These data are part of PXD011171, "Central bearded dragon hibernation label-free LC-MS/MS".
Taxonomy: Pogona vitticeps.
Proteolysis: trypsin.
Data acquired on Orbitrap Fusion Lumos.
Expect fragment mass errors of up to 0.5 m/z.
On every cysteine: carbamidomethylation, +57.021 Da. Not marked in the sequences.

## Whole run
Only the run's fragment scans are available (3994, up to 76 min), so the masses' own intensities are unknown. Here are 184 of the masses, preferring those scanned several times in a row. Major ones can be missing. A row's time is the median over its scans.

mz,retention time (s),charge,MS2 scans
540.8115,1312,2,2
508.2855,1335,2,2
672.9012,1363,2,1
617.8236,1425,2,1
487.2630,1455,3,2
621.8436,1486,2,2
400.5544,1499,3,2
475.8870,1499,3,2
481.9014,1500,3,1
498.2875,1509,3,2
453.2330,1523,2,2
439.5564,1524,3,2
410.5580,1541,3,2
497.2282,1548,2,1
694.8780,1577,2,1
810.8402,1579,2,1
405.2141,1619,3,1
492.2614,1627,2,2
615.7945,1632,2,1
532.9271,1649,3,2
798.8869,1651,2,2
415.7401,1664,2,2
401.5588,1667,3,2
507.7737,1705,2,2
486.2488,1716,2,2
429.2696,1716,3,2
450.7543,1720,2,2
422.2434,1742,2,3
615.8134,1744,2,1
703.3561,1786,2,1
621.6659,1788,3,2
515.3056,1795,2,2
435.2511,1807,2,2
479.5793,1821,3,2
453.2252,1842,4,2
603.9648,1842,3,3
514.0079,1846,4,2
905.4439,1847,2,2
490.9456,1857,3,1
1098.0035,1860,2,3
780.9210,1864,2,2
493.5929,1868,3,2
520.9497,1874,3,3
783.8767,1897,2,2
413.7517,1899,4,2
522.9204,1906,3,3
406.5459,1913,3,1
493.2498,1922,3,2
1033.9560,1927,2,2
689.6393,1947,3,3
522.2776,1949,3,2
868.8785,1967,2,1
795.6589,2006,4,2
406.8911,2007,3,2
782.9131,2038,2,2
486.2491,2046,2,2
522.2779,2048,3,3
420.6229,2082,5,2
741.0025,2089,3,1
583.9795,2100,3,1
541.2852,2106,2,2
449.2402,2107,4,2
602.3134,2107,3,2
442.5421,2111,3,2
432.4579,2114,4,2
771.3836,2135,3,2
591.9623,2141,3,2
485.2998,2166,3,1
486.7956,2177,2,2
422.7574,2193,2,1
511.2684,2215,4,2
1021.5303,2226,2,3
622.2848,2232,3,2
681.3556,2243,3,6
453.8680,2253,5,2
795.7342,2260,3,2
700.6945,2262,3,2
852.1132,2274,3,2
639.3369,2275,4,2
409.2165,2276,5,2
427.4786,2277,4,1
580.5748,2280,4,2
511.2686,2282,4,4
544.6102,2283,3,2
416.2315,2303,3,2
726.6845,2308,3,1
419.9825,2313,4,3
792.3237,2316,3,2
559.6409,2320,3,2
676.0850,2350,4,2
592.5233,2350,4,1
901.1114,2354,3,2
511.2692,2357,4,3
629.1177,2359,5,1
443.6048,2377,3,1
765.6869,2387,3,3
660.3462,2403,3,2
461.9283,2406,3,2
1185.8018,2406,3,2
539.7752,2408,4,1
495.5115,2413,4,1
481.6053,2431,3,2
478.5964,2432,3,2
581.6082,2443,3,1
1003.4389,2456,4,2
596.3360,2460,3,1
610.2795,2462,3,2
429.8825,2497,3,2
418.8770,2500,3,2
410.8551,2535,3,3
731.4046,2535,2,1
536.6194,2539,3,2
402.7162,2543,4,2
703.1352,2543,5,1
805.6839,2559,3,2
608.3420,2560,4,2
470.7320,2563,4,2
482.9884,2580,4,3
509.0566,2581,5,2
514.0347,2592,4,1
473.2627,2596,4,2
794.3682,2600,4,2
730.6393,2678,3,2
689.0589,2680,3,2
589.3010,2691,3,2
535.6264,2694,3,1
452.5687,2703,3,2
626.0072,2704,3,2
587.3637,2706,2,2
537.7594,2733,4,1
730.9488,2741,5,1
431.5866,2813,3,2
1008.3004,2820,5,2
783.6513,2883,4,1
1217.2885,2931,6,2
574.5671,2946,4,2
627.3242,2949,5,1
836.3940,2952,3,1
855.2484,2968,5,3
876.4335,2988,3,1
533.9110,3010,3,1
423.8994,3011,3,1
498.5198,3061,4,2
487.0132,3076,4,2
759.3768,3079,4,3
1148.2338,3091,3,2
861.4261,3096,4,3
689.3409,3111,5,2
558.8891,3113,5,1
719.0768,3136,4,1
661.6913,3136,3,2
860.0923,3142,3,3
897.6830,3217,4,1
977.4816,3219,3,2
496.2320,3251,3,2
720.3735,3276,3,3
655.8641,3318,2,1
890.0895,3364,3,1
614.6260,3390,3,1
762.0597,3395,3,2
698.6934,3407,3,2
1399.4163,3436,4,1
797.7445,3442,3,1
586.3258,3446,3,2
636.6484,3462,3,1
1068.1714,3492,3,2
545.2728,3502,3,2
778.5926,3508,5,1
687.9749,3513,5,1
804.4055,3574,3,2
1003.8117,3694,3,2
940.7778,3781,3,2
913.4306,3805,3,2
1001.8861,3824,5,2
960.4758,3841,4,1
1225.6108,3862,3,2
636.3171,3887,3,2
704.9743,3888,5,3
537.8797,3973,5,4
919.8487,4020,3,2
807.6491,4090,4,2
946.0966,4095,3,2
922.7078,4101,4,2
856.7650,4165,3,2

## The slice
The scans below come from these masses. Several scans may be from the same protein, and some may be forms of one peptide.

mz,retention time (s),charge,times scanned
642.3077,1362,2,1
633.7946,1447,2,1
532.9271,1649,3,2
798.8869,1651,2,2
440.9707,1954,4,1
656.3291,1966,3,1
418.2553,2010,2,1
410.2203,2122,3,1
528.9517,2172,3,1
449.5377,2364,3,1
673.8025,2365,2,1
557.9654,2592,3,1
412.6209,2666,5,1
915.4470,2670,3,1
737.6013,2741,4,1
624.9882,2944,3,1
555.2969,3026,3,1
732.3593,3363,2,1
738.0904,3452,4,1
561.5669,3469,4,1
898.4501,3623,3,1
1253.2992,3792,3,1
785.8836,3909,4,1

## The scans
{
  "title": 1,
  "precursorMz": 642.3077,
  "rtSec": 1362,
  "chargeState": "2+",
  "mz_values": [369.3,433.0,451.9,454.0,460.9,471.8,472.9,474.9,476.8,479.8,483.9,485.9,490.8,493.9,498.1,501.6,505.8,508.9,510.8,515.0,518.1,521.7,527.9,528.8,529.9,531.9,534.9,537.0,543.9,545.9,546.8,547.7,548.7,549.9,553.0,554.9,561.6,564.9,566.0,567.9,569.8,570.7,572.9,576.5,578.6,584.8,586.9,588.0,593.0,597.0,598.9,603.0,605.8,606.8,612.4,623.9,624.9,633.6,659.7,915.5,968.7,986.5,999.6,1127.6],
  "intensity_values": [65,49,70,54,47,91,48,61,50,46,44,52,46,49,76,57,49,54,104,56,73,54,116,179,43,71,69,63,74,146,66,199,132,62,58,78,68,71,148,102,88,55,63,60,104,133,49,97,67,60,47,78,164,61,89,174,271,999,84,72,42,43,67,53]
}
Explained peaks:
y4	498.1
y9(2+)	578.6
parent-H2O(2+)	633.6
b7	915.5
Likeliest peptide: QRDEKEEHGR
Confidence: 0.95

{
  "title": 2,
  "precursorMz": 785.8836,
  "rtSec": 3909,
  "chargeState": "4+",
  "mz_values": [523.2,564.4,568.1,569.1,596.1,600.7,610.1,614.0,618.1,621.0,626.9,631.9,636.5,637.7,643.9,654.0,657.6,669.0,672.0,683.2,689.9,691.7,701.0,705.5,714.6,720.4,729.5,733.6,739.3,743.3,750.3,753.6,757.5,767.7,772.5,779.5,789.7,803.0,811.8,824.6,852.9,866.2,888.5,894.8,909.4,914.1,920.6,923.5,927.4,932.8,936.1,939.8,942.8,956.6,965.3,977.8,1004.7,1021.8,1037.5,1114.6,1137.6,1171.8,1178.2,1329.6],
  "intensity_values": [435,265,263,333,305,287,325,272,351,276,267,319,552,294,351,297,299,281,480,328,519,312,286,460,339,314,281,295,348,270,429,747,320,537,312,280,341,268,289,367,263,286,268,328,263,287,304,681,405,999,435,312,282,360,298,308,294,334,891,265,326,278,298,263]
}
Explained peaks:
b6	523.2
b12(2+)	568.1
y15(3+)	626.9
b7	636.5
b10	923.5
b25(3+)	932.8
y15(2+)	939.8
b11	1037.5
Likeliest peptide: HGAGAEISTVNPEQYSKRFNEFMSNILT
Confidence: 0.90

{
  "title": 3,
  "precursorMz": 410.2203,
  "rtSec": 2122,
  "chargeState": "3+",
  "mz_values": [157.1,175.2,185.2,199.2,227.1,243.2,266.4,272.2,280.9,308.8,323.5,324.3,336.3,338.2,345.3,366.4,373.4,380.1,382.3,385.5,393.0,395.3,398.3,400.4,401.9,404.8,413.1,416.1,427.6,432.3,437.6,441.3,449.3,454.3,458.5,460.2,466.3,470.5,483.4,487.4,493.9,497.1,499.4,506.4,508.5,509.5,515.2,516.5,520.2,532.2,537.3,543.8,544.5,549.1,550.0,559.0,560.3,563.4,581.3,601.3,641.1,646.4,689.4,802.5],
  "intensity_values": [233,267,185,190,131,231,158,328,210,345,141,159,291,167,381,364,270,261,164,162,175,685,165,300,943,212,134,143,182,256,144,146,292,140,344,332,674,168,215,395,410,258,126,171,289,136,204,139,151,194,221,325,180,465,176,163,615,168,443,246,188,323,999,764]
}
Explained peaks:
y1-H2O	157.1
y1	175.2
b3	243.2
y2	272.2
y5(2+)	345.3
y3-H2O	382.3
y3	400.4
y6(2+)	401.9
y7(2+)	458.5
y8(2+)	493.9
y4	560.3
y5	689.4
y6	802.5
Likeliest peptide: GGQAIIECKPR
Confidence: 0.99

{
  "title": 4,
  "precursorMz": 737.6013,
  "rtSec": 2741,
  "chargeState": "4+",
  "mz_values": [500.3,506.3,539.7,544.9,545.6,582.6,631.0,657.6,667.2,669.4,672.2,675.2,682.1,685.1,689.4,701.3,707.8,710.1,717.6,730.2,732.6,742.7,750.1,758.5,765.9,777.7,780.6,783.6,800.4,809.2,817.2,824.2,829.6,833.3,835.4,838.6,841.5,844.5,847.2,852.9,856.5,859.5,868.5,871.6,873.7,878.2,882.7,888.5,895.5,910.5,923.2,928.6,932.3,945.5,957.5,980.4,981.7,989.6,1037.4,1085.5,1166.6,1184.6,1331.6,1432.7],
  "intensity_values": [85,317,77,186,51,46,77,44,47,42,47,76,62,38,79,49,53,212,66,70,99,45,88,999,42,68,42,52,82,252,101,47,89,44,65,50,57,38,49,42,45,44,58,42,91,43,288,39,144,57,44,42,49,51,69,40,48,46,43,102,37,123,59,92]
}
Explained peaks:
y14-H2O(3+) or y14-NH3(3+)	500.3
y14(3+)	506.3
y9(2+)	544.9
y13(2+)	710.1
y14(2+)	758.5
y15(2+)	809.2
y6	817.2
b17(2+)	844.5
y16(2+)	882.7
y18(2+)	989.6
b11	1085.5
b12-H2O	1166.6
b12	1184.6
b13	1331.6
b14	1432.7
Likeliest peptide: AKEPSSPGTDDVFTPGTGDSPSNQRIMR
Confidence: 0.90

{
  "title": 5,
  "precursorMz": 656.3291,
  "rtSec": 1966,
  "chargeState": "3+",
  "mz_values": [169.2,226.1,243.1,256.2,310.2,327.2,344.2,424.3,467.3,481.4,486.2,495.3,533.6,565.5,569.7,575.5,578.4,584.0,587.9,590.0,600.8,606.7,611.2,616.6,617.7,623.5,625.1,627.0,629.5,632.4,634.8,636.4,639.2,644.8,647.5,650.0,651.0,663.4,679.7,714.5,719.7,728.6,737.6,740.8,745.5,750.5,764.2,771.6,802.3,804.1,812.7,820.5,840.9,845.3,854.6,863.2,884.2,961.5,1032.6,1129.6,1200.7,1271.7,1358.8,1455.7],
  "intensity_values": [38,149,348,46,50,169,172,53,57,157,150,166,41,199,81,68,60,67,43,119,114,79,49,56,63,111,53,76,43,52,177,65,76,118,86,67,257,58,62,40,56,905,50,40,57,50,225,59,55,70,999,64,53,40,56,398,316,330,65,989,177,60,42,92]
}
Explained peaks:
b2-NH3	226.1
b2	243.1
b3-NH3	327.2
b3	344.2
y8(2+)	481.4
y14(3+)	486.2
y10(2+)	565.5
y17-H2O(3+)	569.7
y11(2+)	600.8
y12(2+)	636.4
y14(2+)	728.6
y15(2+)	764.2
y16(2+)	812.7
y17(2+)	863.2
y8	961.5
y9	1032.6
y10	1129.6
y11	1200.7
y12	1271.7
y13	1358.8
y14	1455.7
Likeliest peptide: NQTPAPSAAPAPSSSKYHR
Confidence: 0.99

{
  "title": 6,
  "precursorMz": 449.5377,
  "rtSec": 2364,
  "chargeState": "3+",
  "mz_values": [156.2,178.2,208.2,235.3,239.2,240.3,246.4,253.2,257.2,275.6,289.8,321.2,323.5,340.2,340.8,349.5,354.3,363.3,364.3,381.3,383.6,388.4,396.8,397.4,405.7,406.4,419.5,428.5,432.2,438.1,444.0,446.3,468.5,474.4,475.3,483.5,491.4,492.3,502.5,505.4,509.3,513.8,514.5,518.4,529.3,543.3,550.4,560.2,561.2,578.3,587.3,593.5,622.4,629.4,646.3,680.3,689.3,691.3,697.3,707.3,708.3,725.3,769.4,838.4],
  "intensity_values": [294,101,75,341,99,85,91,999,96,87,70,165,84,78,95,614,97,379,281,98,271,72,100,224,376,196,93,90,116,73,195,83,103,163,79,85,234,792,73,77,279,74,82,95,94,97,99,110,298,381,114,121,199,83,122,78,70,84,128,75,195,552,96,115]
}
Explained peaks:
y1	156.2
y2	253.2
b4(2+)	289.8
b2	321.2
b5-H2O(2+)	354.3
b5(2+)	363.3
y3	381.3
b3-NH3	432.2
y4-H2O	491.4
y4-NH3	492.3
y4	509.3
y8(2+)	513.8
b4-H2O	560.2
b4-NH3	561.2
b4	578.3
y5	622.4
b5-H2O	707.3
b5	725.3
y6	769.4
b6	838.4
Likeliest peptide: CCKEFLQQPH
Confidence: 0.99

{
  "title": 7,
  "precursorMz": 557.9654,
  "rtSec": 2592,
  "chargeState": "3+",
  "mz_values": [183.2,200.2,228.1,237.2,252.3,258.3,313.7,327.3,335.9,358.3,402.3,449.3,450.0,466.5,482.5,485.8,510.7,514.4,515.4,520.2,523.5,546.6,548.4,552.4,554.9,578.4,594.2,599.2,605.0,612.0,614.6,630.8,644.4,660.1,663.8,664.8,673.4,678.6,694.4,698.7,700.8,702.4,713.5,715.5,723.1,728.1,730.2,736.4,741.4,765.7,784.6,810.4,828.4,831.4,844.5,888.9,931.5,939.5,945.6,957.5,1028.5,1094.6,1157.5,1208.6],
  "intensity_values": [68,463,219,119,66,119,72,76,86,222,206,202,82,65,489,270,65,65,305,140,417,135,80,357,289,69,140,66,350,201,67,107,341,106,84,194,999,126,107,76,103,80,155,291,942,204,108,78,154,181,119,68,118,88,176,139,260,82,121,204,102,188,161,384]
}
Explained peaks:
a2	200.2
b2	228.1
y4(2+)	258.3
b3	327.3
y6(2+)	358.3
y3	402.3
y11(3+)	449.3
y8(2+)	466.5
y12(3+)	482.5
y4	515.4
y13(3+)	520.2
b5	578.4
y10(2+)	605.0
y5	644.4
y11(2+)	673.4
y6	715.5
y12(2+)	723.1
b6	741.4
b7-H2O	810.4
b7	828.4
y7	844.5
y8	931.5
b8	957.5
b9	1028.5
y9	1094.6
b10	1157.5
y10	1208.6
Likeliest peptide: NIVHNYSEAEIKVR
Confidence: 0.99

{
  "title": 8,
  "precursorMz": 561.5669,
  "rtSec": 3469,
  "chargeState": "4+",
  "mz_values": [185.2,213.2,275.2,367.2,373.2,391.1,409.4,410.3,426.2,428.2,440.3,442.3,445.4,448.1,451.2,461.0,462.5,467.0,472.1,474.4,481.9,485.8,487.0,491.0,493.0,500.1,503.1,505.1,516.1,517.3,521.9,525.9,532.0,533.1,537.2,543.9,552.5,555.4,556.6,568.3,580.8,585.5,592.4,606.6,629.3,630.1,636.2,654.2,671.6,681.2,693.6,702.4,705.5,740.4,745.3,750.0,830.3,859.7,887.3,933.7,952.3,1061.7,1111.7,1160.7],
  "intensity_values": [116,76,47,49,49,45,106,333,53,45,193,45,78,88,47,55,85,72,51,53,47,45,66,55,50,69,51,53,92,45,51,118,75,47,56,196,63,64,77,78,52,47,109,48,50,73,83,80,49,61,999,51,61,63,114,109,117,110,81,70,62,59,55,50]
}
Explained peaks:
a2	185.2
b2	213.2
y2	275.2
y4	445.4
b5-NH3	568.3
y10(2+)	580.8
b5	585.5
y5	592.4
y11-H2O(2+)	636.2
y12(2+)	693.6
y6	705.5
b6	745.3
y13(2+)	750.0
y14(2+)	830.3
y15(2+)	887.3
y8	933.7
y9	1061.7
y10	1160.7
Likeliest peptide: VLEENCIPQVKDIIFAVKK
Confidence: 0.99

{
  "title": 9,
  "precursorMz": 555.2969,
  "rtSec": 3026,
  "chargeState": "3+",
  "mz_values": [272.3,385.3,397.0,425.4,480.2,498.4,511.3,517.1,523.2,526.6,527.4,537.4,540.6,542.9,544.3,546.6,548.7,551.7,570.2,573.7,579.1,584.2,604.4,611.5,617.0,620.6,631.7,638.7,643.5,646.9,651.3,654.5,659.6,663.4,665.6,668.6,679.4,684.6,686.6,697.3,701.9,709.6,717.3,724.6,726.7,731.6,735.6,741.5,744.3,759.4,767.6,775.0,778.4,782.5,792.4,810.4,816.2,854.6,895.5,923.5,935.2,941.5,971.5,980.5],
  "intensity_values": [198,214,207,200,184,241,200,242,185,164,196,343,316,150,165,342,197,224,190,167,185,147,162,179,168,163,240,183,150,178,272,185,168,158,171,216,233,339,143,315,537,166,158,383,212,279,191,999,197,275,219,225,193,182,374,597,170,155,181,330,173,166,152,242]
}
Explained peaks:
y2	272.3
y3	385.3
y4	498.4
y5-H2O	537.4
y12(2+)	579.1
y6	684.6
b14(2+)	697.3
y7	741.5
b8-H2O	792.4
b8	810.4
y8	854.6
b9	923.5
y9	941.5
b10	980.5
Likeliest peptide: TYRSGGTSLGEGLLPR
Confidence: 0.99

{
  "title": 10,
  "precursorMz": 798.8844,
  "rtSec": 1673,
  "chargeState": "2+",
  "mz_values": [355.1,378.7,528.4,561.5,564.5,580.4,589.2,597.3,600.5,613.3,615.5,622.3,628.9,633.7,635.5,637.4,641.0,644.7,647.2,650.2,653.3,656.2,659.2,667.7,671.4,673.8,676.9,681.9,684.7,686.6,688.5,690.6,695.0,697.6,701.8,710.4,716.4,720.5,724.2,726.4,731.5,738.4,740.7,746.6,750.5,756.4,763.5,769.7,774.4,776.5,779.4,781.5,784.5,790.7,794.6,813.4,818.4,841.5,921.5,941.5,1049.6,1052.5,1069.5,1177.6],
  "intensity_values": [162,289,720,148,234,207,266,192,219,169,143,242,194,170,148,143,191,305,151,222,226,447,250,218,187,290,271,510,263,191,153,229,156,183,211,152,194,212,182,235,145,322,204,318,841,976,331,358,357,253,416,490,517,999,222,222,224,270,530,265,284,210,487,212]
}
Explained peaks:
y4	528.4
y10(2+)	653.3
y5	656.2
y11(2+)	681.9
y12(2+)	763.5
y6	784.5
b7	813.4
y7	921.5
b8	941.5
y8	1049.6
b9-NH3	1052.5
b9	1069.5
y9	1177.6
Likeliest peptide: AYGQQQHQQPQQR
Confidence: 0.99

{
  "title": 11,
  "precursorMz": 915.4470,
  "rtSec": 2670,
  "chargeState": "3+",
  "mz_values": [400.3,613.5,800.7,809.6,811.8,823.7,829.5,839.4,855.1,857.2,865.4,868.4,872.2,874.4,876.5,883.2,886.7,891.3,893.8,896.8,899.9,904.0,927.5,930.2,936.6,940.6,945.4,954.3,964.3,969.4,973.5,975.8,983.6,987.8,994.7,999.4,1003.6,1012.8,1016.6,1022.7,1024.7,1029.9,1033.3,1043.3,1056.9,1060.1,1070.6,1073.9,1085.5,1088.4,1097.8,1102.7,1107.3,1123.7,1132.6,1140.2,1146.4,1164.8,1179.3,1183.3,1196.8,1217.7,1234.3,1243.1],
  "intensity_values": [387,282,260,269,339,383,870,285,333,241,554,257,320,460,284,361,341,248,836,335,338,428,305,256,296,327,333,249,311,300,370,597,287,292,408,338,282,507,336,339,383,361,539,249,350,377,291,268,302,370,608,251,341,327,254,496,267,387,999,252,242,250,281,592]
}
Explained peaks: none
Likeliest peptide: no reliable match

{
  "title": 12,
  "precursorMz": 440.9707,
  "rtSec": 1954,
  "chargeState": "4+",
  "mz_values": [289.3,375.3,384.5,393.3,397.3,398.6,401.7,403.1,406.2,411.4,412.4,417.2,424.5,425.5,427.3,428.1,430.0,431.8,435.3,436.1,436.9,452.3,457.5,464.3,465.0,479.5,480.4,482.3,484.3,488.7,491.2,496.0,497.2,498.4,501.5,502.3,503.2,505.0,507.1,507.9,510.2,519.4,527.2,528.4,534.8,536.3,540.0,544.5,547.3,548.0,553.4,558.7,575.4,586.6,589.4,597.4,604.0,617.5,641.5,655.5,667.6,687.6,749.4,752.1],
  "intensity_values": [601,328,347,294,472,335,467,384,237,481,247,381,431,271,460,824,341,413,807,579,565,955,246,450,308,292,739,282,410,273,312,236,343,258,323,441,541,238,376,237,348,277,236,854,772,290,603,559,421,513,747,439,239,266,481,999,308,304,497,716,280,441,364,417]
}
Explained peaks:
y3	289.3
b7(2+)	393.3
b4	427.3
y4	452.3
b8(2+)	457.5
y8(2+)	488.7
b9(2+)	507.1
b5	528.4
y9(2+)	553.4
y5	589.4
y10(2+)	617.5
b11(2+)	655.5
y6	749.4
Likeliest peptide: NRGVTKEQVCHYGGR
Confidence: 0.99

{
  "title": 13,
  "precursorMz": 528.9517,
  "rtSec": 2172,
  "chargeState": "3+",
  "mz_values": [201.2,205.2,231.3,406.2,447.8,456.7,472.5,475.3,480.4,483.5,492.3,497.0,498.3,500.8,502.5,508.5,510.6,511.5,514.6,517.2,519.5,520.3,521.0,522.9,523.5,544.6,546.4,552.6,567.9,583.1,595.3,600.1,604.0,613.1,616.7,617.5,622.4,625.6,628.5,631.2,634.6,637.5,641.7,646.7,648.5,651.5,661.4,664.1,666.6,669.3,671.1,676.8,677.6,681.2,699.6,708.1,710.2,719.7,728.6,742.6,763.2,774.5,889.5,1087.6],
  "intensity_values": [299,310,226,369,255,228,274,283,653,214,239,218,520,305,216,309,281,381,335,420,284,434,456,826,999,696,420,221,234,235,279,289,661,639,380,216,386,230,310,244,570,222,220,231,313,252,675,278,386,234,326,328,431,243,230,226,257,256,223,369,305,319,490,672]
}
Explained peaks:
a2	205.2
b7(2+)	406.2
y4	475.3
b4	498.3
b9(2+)	520.3
y10(2+)	544.6
y5	546.4
b5	595.3
y11(2+)	613.1
y6	661.4
y12(2+)	676.8
y13(2+)	742.6
y7	774.5
y8	889.5
y10	1087.6
Likeliest peptide: TMKHPTDLDASKIK
Confidence: 0.99

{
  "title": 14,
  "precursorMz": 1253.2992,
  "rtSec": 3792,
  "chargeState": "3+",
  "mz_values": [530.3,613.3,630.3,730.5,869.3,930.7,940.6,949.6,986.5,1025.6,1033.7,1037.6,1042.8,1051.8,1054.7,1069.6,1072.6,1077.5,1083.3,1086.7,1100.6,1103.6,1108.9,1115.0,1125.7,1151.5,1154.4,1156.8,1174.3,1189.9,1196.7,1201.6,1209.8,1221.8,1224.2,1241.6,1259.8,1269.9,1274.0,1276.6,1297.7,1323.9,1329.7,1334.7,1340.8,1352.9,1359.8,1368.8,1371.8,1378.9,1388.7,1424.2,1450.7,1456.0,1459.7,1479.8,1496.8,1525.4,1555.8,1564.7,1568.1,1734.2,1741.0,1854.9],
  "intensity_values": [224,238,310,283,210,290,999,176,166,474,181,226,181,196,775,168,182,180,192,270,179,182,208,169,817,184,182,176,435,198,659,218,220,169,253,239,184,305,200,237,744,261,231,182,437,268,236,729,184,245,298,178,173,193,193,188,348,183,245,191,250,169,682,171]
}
Explained peaks:
y4	530.3
b6-NH3	613.3
b6	630.3
y6	730.5
y8	940.6
y9-NH3	1037.6
y9	1054.7
y20(2+) or a12	1072.6
b12	1100.6
y10	1125.7
y22(2+)	1151.5
y11	1196.7
b14-NH3	1241.6
y12	1297.7
y26(2+)	1329.7
b29(2+)	1352.9
b15	1359.8
y13	1368.8
y14-NH3	1479.8
y14	1496.8
y32-H2O(2+)	1555.8
y32(2+)	1564.7
y16	1741.0
y17	1854.9
Likeliest peptide: ASNPFLPSGSAAASTPSASTTNPFQATAANPLSLNQLR
Confidence: 0.90

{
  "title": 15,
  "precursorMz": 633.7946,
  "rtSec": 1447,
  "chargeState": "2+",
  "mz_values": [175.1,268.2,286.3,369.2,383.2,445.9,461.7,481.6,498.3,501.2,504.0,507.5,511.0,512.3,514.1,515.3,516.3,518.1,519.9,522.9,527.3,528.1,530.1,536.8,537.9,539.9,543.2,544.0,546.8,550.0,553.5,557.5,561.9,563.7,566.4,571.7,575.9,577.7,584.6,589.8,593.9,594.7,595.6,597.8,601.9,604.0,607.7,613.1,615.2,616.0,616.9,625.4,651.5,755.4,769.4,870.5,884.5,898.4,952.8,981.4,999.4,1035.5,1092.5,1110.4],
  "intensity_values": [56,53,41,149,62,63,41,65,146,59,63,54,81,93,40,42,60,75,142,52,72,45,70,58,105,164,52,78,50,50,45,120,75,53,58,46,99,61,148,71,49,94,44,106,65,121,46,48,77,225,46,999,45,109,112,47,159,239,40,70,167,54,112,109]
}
Explained peaks:
y1	175.1
b2	268.2
y3	369.2
b3	383.2
y4	498.3
b4	512.3
y6	755.4
b6	769.4
a7	870.5
y7	884.5
b7	898.4
y8-H2O	981.4
y8	999.4
b8	1035.5
b9	1092.5
Likeliest peptide: [-17.0265]-QRDEKEEHGR
Confidence: 0.99

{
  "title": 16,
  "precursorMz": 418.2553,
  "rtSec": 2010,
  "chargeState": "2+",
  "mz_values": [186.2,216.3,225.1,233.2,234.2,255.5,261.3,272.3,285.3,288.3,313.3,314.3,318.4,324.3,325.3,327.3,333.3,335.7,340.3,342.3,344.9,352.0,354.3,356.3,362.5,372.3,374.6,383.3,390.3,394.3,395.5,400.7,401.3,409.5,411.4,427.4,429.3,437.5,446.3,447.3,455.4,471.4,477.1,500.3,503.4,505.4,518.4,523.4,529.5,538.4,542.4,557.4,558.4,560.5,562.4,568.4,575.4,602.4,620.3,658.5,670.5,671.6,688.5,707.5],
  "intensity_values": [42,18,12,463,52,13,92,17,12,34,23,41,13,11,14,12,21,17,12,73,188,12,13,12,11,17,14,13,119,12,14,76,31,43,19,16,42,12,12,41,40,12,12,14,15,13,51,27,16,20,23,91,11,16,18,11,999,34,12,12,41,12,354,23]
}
Explained peaks:
a2	233.2
b2	261.3
y6(2+)	288.3
y3	333.3
y7(2+)	344.9
y4	390.3
parent-H2O(2+)	409.5
b4-NH3	429.3
y5	518.4
y6-H2O	557.4
y6	575.4
b6	602.4
y7-H2O	670.5
y7-H2O iso1	671.6
y7	688.5
Likeliest peptide: FLGKGVSK
Confidence: 0.99

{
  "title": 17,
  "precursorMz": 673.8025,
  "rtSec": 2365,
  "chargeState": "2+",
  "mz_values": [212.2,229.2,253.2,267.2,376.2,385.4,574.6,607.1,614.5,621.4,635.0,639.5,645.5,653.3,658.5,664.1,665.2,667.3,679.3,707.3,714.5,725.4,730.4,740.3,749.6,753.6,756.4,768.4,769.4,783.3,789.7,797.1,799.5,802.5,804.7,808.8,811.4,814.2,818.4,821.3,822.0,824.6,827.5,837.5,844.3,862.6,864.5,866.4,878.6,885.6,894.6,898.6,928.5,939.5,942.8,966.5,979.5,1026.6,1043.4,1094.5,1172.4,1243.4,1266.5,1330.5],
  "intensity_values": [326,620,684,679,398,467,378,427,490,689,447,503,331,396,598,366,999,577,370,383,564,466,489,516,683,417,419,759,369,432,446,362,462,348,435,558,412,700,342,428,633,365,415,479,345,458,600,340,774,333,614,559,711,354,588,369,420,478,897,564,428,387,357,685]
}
Same neutral mass as scan 6, in a different charge state and at about the same time. The peaks in common include scan 6's b5, y2 and y6.
Explained peaks:
y2	253.2
y6(2+)	385.4
parent-H2O(2+)	665.2
b5	725.4
y6	769.4
y7	898.6
b7	966.5
y8	1026.6
b8	1094.5
Likeliest peptide: CCKEFLQQPH
Confidence: 0.90

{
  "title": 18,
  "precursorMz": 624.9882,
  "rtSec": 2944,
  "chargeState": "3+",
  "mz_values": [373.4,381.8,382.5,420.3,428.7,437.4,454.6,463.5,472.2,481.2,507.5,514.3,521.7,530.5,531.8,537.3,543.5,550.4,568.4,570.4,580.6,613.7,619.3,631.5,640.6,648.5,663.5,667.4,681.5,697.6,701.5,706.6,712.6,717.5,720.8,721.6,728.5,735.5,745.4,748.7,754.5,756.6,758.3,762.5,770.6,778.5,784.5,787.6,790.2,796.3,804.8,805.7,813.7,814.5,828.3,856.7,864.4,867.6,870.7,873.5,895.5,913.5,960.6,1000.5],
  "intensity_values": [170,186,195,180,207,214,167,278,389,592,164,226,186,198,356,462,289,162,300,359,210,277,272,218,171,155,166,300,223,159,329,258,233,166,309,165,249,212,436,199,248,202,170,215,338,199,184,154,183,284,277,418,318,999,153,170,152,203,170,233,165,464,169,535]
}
Explained peaks:
b7(2+)	373.4
b8(2+)	437.4
b9(2+) or b13(3+)	481.2
b10(2+) or b5	530.5
y5	570.4
parent-H2O(3+)	619.3
b6	631.5
y6	701.5
a7	717.5
b13(2+)	720.8
b7	745.4
b14(2+)	770.6
y7	814.5
b16(2+)	870.7
b8	873.5
y8	913.5
b9	960.6
y9	1000.5
Likeliest peptide: KSKDATNQSVLMHVSLD
Confidence: 0.99

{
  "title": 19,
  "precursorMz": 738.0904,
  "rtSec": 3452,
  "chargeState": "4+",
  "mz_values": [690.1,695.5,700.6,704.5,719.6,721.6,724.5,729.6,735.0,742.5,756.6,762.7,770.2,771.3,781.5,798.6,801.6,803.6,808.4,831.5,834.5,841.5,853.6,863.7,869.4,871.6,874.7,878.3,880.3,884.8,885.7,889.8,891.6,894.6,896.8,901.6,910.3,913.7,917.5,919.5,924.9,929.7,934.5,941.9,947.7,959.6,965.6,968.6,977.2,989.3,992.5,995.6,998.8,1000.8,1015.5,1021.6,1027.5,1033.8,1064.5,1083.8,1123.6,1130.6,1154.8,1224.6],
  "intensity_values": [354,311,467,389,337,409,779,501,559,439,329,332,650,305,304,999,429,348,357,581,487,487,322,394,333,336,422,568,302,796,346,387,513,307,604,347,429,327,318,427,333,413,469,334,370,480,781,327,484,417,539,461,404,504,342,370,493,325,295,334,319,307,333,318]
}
Explained peaks:
y5	700.6
y12(2+)	770.2
y6	831.5
y13(2+)	834.5
b15(2+)	863.7
b9 or b17(2+)	995.6
y8	1123.6
y9	1224.6
Likeliest peptide: VYPKSAGEYWTENAETYEMSFYKR
Confidence: 0.90

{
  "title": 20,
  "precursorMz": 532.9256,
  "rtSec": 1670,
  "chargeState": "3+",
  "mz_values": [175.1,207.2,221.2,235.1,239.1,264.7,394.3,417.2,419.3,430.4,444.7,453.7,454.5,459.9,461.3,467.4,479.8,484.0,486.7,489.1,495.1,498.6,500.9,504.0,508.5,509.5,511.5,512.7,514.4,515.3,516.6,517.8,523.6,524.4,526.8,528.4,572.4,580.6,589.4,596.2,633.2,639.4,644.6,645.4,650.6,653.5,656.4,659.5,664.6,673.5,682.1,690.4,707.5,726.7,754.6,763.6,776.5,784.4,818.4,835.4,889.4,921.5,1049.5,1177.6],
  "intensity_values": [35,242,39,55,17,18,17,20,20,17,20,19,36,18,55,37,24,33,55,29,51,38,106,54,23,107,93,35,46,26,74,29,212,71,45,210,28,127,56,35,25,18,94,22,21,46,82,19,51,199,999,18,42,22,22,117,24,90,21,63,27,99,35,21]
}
The same neutral mass as scan 10, at another charge and at about the same time. Recurring here: that scan's y5, y6, y7, y8, y9, y10(2+), y11(2+) and y12(2+).
Explained peaks:
y1	175.1
a2	207.2
b2	235.1
y7(2+)	461.3
y12(3+)	509.5
y4	528.4
y9(2+)	589.4
y10(2+)	653.5
y5	656.4
y11-NH3(2+)	673.5
y11(2+)	682.1
y12(2+)	763.6
y6	784.4
y7	921.5
y8	1049.5
y9	1177.6
Likeliest peptide: AYGQQQHQQPQQR
Confidence: 0.99

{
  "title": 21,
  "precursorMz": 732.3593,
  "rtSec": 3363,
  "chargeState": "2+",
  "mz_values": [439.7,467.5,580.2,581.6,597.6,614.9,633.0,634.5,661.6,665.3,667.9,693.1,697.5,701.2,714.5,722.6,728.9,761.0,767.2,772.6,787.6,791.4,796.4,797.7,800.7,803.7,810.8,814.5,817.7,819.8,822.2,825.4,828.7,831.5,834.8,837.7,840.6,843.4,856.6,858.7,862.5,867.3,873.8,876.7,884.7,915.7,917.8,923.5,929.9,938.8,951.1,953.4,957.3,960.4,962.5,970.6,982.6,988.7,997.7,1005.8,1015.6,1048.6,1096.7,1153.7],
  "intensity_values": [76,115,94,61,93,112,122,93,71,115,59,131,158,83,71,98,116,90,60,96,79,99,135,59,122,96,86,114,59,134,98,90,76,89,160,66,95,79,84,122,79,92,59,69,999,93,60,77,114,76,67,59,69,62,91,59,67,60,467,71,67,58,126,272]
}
Explained peaks:
b4	467.5
b5	580.2
y7	787.6
y8	884.7
b8-NH3	960.4
y9	997.7
b9	1048.6
y10	1096.7
y11	1153.7
Likeliest peptide: M[+15.9949]YGVLPWNASPGR
Confidence: 0.99

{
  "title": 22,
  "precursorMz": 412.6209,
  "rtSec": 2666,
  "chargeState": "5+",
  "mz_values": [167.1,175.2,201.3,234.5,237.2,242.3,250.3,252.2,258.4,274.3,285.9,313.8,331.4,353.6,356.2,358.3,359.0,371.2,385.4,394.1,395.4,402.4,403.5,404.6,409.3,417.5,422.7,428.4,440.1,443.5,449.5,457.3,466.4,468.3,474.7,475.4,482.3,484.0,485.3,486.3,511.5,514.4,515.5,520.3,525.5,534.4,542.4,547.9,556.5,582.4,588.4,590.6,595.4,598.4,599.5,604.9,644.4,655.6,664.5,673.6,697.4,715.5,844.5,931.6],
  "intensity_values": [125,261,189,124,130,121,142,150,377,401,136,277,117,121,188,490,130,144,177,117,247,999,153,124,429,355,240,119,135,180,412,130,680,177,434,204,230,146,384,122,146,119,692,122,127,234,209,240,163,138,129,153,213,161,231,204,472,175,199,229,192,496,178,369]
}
Compared with scan 7, the neutral mass is about 387.19 Da heavier. Shared peaks include that scan's y5, y6, y7, y8, y8(2+), y10(2+), y11(2+) and y11(3+).
Explained peaks:
y1	175.2
y4(2+)	258.4
y2	274.3
y3	402.4
y3 iso1	403.5
parent-H2O(5+)	409.3
y11(3+)	449.5
y8(2+)	466.4
b4-NH3	485.3
b4-NH3 iso1	486.3
y4	515.5
y9(2+)	547.9
b5-NH3	598.4
b10-H2O(2+)	599.5
y10(2+)	604.9
y5	644.4
y11(2+)	673.6
b6-NH3 or y6-H2O	697.4
y6	715.5
y7	844.5
y8	931.6
Likeliest peptide: QMKNIVHNYSEAEIKVR
Confidence: 0.99

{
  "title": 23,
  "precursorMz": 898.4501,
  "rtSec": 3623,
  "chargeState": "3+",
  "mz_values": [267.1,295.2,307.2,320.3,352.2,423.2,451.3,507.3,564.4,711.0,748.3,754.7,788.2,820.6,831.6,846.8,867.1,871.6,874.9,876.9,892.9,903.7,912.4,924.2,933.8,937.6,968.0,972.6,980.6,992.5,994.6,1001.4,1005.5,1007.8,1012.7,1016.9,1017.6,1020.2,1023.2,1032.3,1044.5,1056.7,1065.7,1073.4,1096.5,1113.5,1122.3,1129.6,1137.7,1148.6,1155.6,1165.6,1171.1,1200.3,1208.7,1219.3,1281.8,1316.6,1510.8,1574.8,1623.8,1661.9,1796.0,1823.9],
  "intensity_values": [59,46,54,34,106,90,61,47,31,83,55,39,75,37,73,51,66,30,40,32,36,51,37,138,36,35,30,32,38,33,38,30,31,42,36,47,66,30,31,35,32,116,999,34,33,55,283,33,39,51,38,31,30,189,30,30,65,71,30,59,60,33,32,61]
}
Explained peaks:
a2	267.1
b2	295.2
y2	307.2
b3	352.2
a4	423.2
b4	451.3
y4	507.3
b5	564.4
y12(2+) or y19(3+)	711.0
y14(2+)	788.2
y7	820.6
y15(2+)	831.6
y16(2+)	867.1
y17(2+)	924.2
b17(2+)	937.6
y9	1005.5
y19-H2O(2+)	1056.7
y19(2+)	1065.7
y20(2+)	1122.3
b21(2+)	1137.7
y10-NH3	1148.6
y10	1165.6
y22(2+)	1200.3
y23(2+)	1281.8
b14-H2O	1510.8
y14	1574.8
y15	1661.9
Likeliest peptide: MYGVLPWNASPGRVCGQSLLSICK
Confidence: 0.99

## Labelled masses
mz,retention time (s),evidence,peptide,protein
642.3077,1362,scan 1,QRDEKEEHGR,HNRNPUL2
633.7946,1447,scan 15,[-17.0265]-QRDEKEEHGR,HNRNPUL2
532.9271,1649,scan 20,AYGQQQHQQPQQR,HNRNPUL2
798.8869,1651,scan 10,AYGQQQHQQPQQR,HNRNPUL2
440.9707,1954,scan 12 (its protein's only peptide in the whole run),NRGVTKEQVCHYGGR,NOTCH3 (rests on one peptide)
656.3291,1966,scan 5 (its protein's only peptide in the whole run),NQTPAPSAAPAPSSSKYHR,DIP2B (rests on one peptide)
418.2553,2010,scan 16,FLGKGVSK,phosphopyruvate hydratase (A0A6J0SSP7)
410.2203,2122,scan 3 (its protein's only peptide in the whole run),GGQAIIECKPR,CNTN1 (rests on one peptide)
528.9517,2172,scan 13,TMKHPTDLDASKIK,CKMT1A
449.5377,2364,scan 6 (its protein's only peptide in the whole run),CCKEFLQQPH,ACP1 (rests on one peptide)
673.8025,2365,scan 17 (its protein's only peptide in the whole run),CCKEFLQQPH,ACP1 (rests on one peptide)
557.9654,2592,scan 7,NIVHNYSEAEIKVR,EPN1
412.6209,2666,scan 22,QMKNIVHNYSEAEIKVR,EPN1
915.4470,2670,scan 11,unlabelled,-
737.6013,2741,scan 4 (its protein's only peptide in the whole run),AKEPSSPGTDDVFTPGTGDSPSNQRIMR,SLC9A1 (rests on one peptide)
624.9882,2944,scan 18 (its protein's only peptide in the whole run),KSKDATNQSVLMHVSLD,ATAD1 (rests on one peptide)
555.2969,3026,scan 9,TYRSGGTSLGEGLLPR,LMNA
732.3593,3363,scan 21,M[+15.9949]YGVLPWNASPGR,PLP1
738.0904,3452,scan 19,VYPKSAGEYWTENAETYEMSFYKR,CACNA2D1
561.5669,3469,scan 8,VLEENCIPQVKDIIFAVKK,PDHB
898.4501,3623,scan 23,MYGVLPWNASPGRVCGQSLLSICK,PLP1
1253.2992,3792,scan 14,ASNPFLPSGSAAASTPSASTTNPFQATAANPLSLNQLR,EPN1
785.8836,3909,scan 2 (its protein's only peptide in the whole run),HGAGAEISTVNPEQYSKRFNEFMSNILT,PIP4K2B (rests on one peptide)

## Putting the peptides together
- Scans 1, 10, 15 and 20: 2 peptides of Heterogeneous nuclear ribonucleoprotein U-like protein 2 isoform X1 (HNRNPUL2, A0ABM5F445). These scans cover residues 223-232 and 708-720 of its 793 residues.
- Scans 7, 14 and 22: 3 peptides of Epsin-1 isoform X1 (EPN1, A0A6J0U5G0). These scans cover residues 9-25 and 510-547 of its 632 residues.
- Scans 21 and 23: 2 peptides of Myelin proteolipid protein isoform X1 (PLP1, A0ABM5EVG8). These scans cover residues 242-265 of its 313 residues.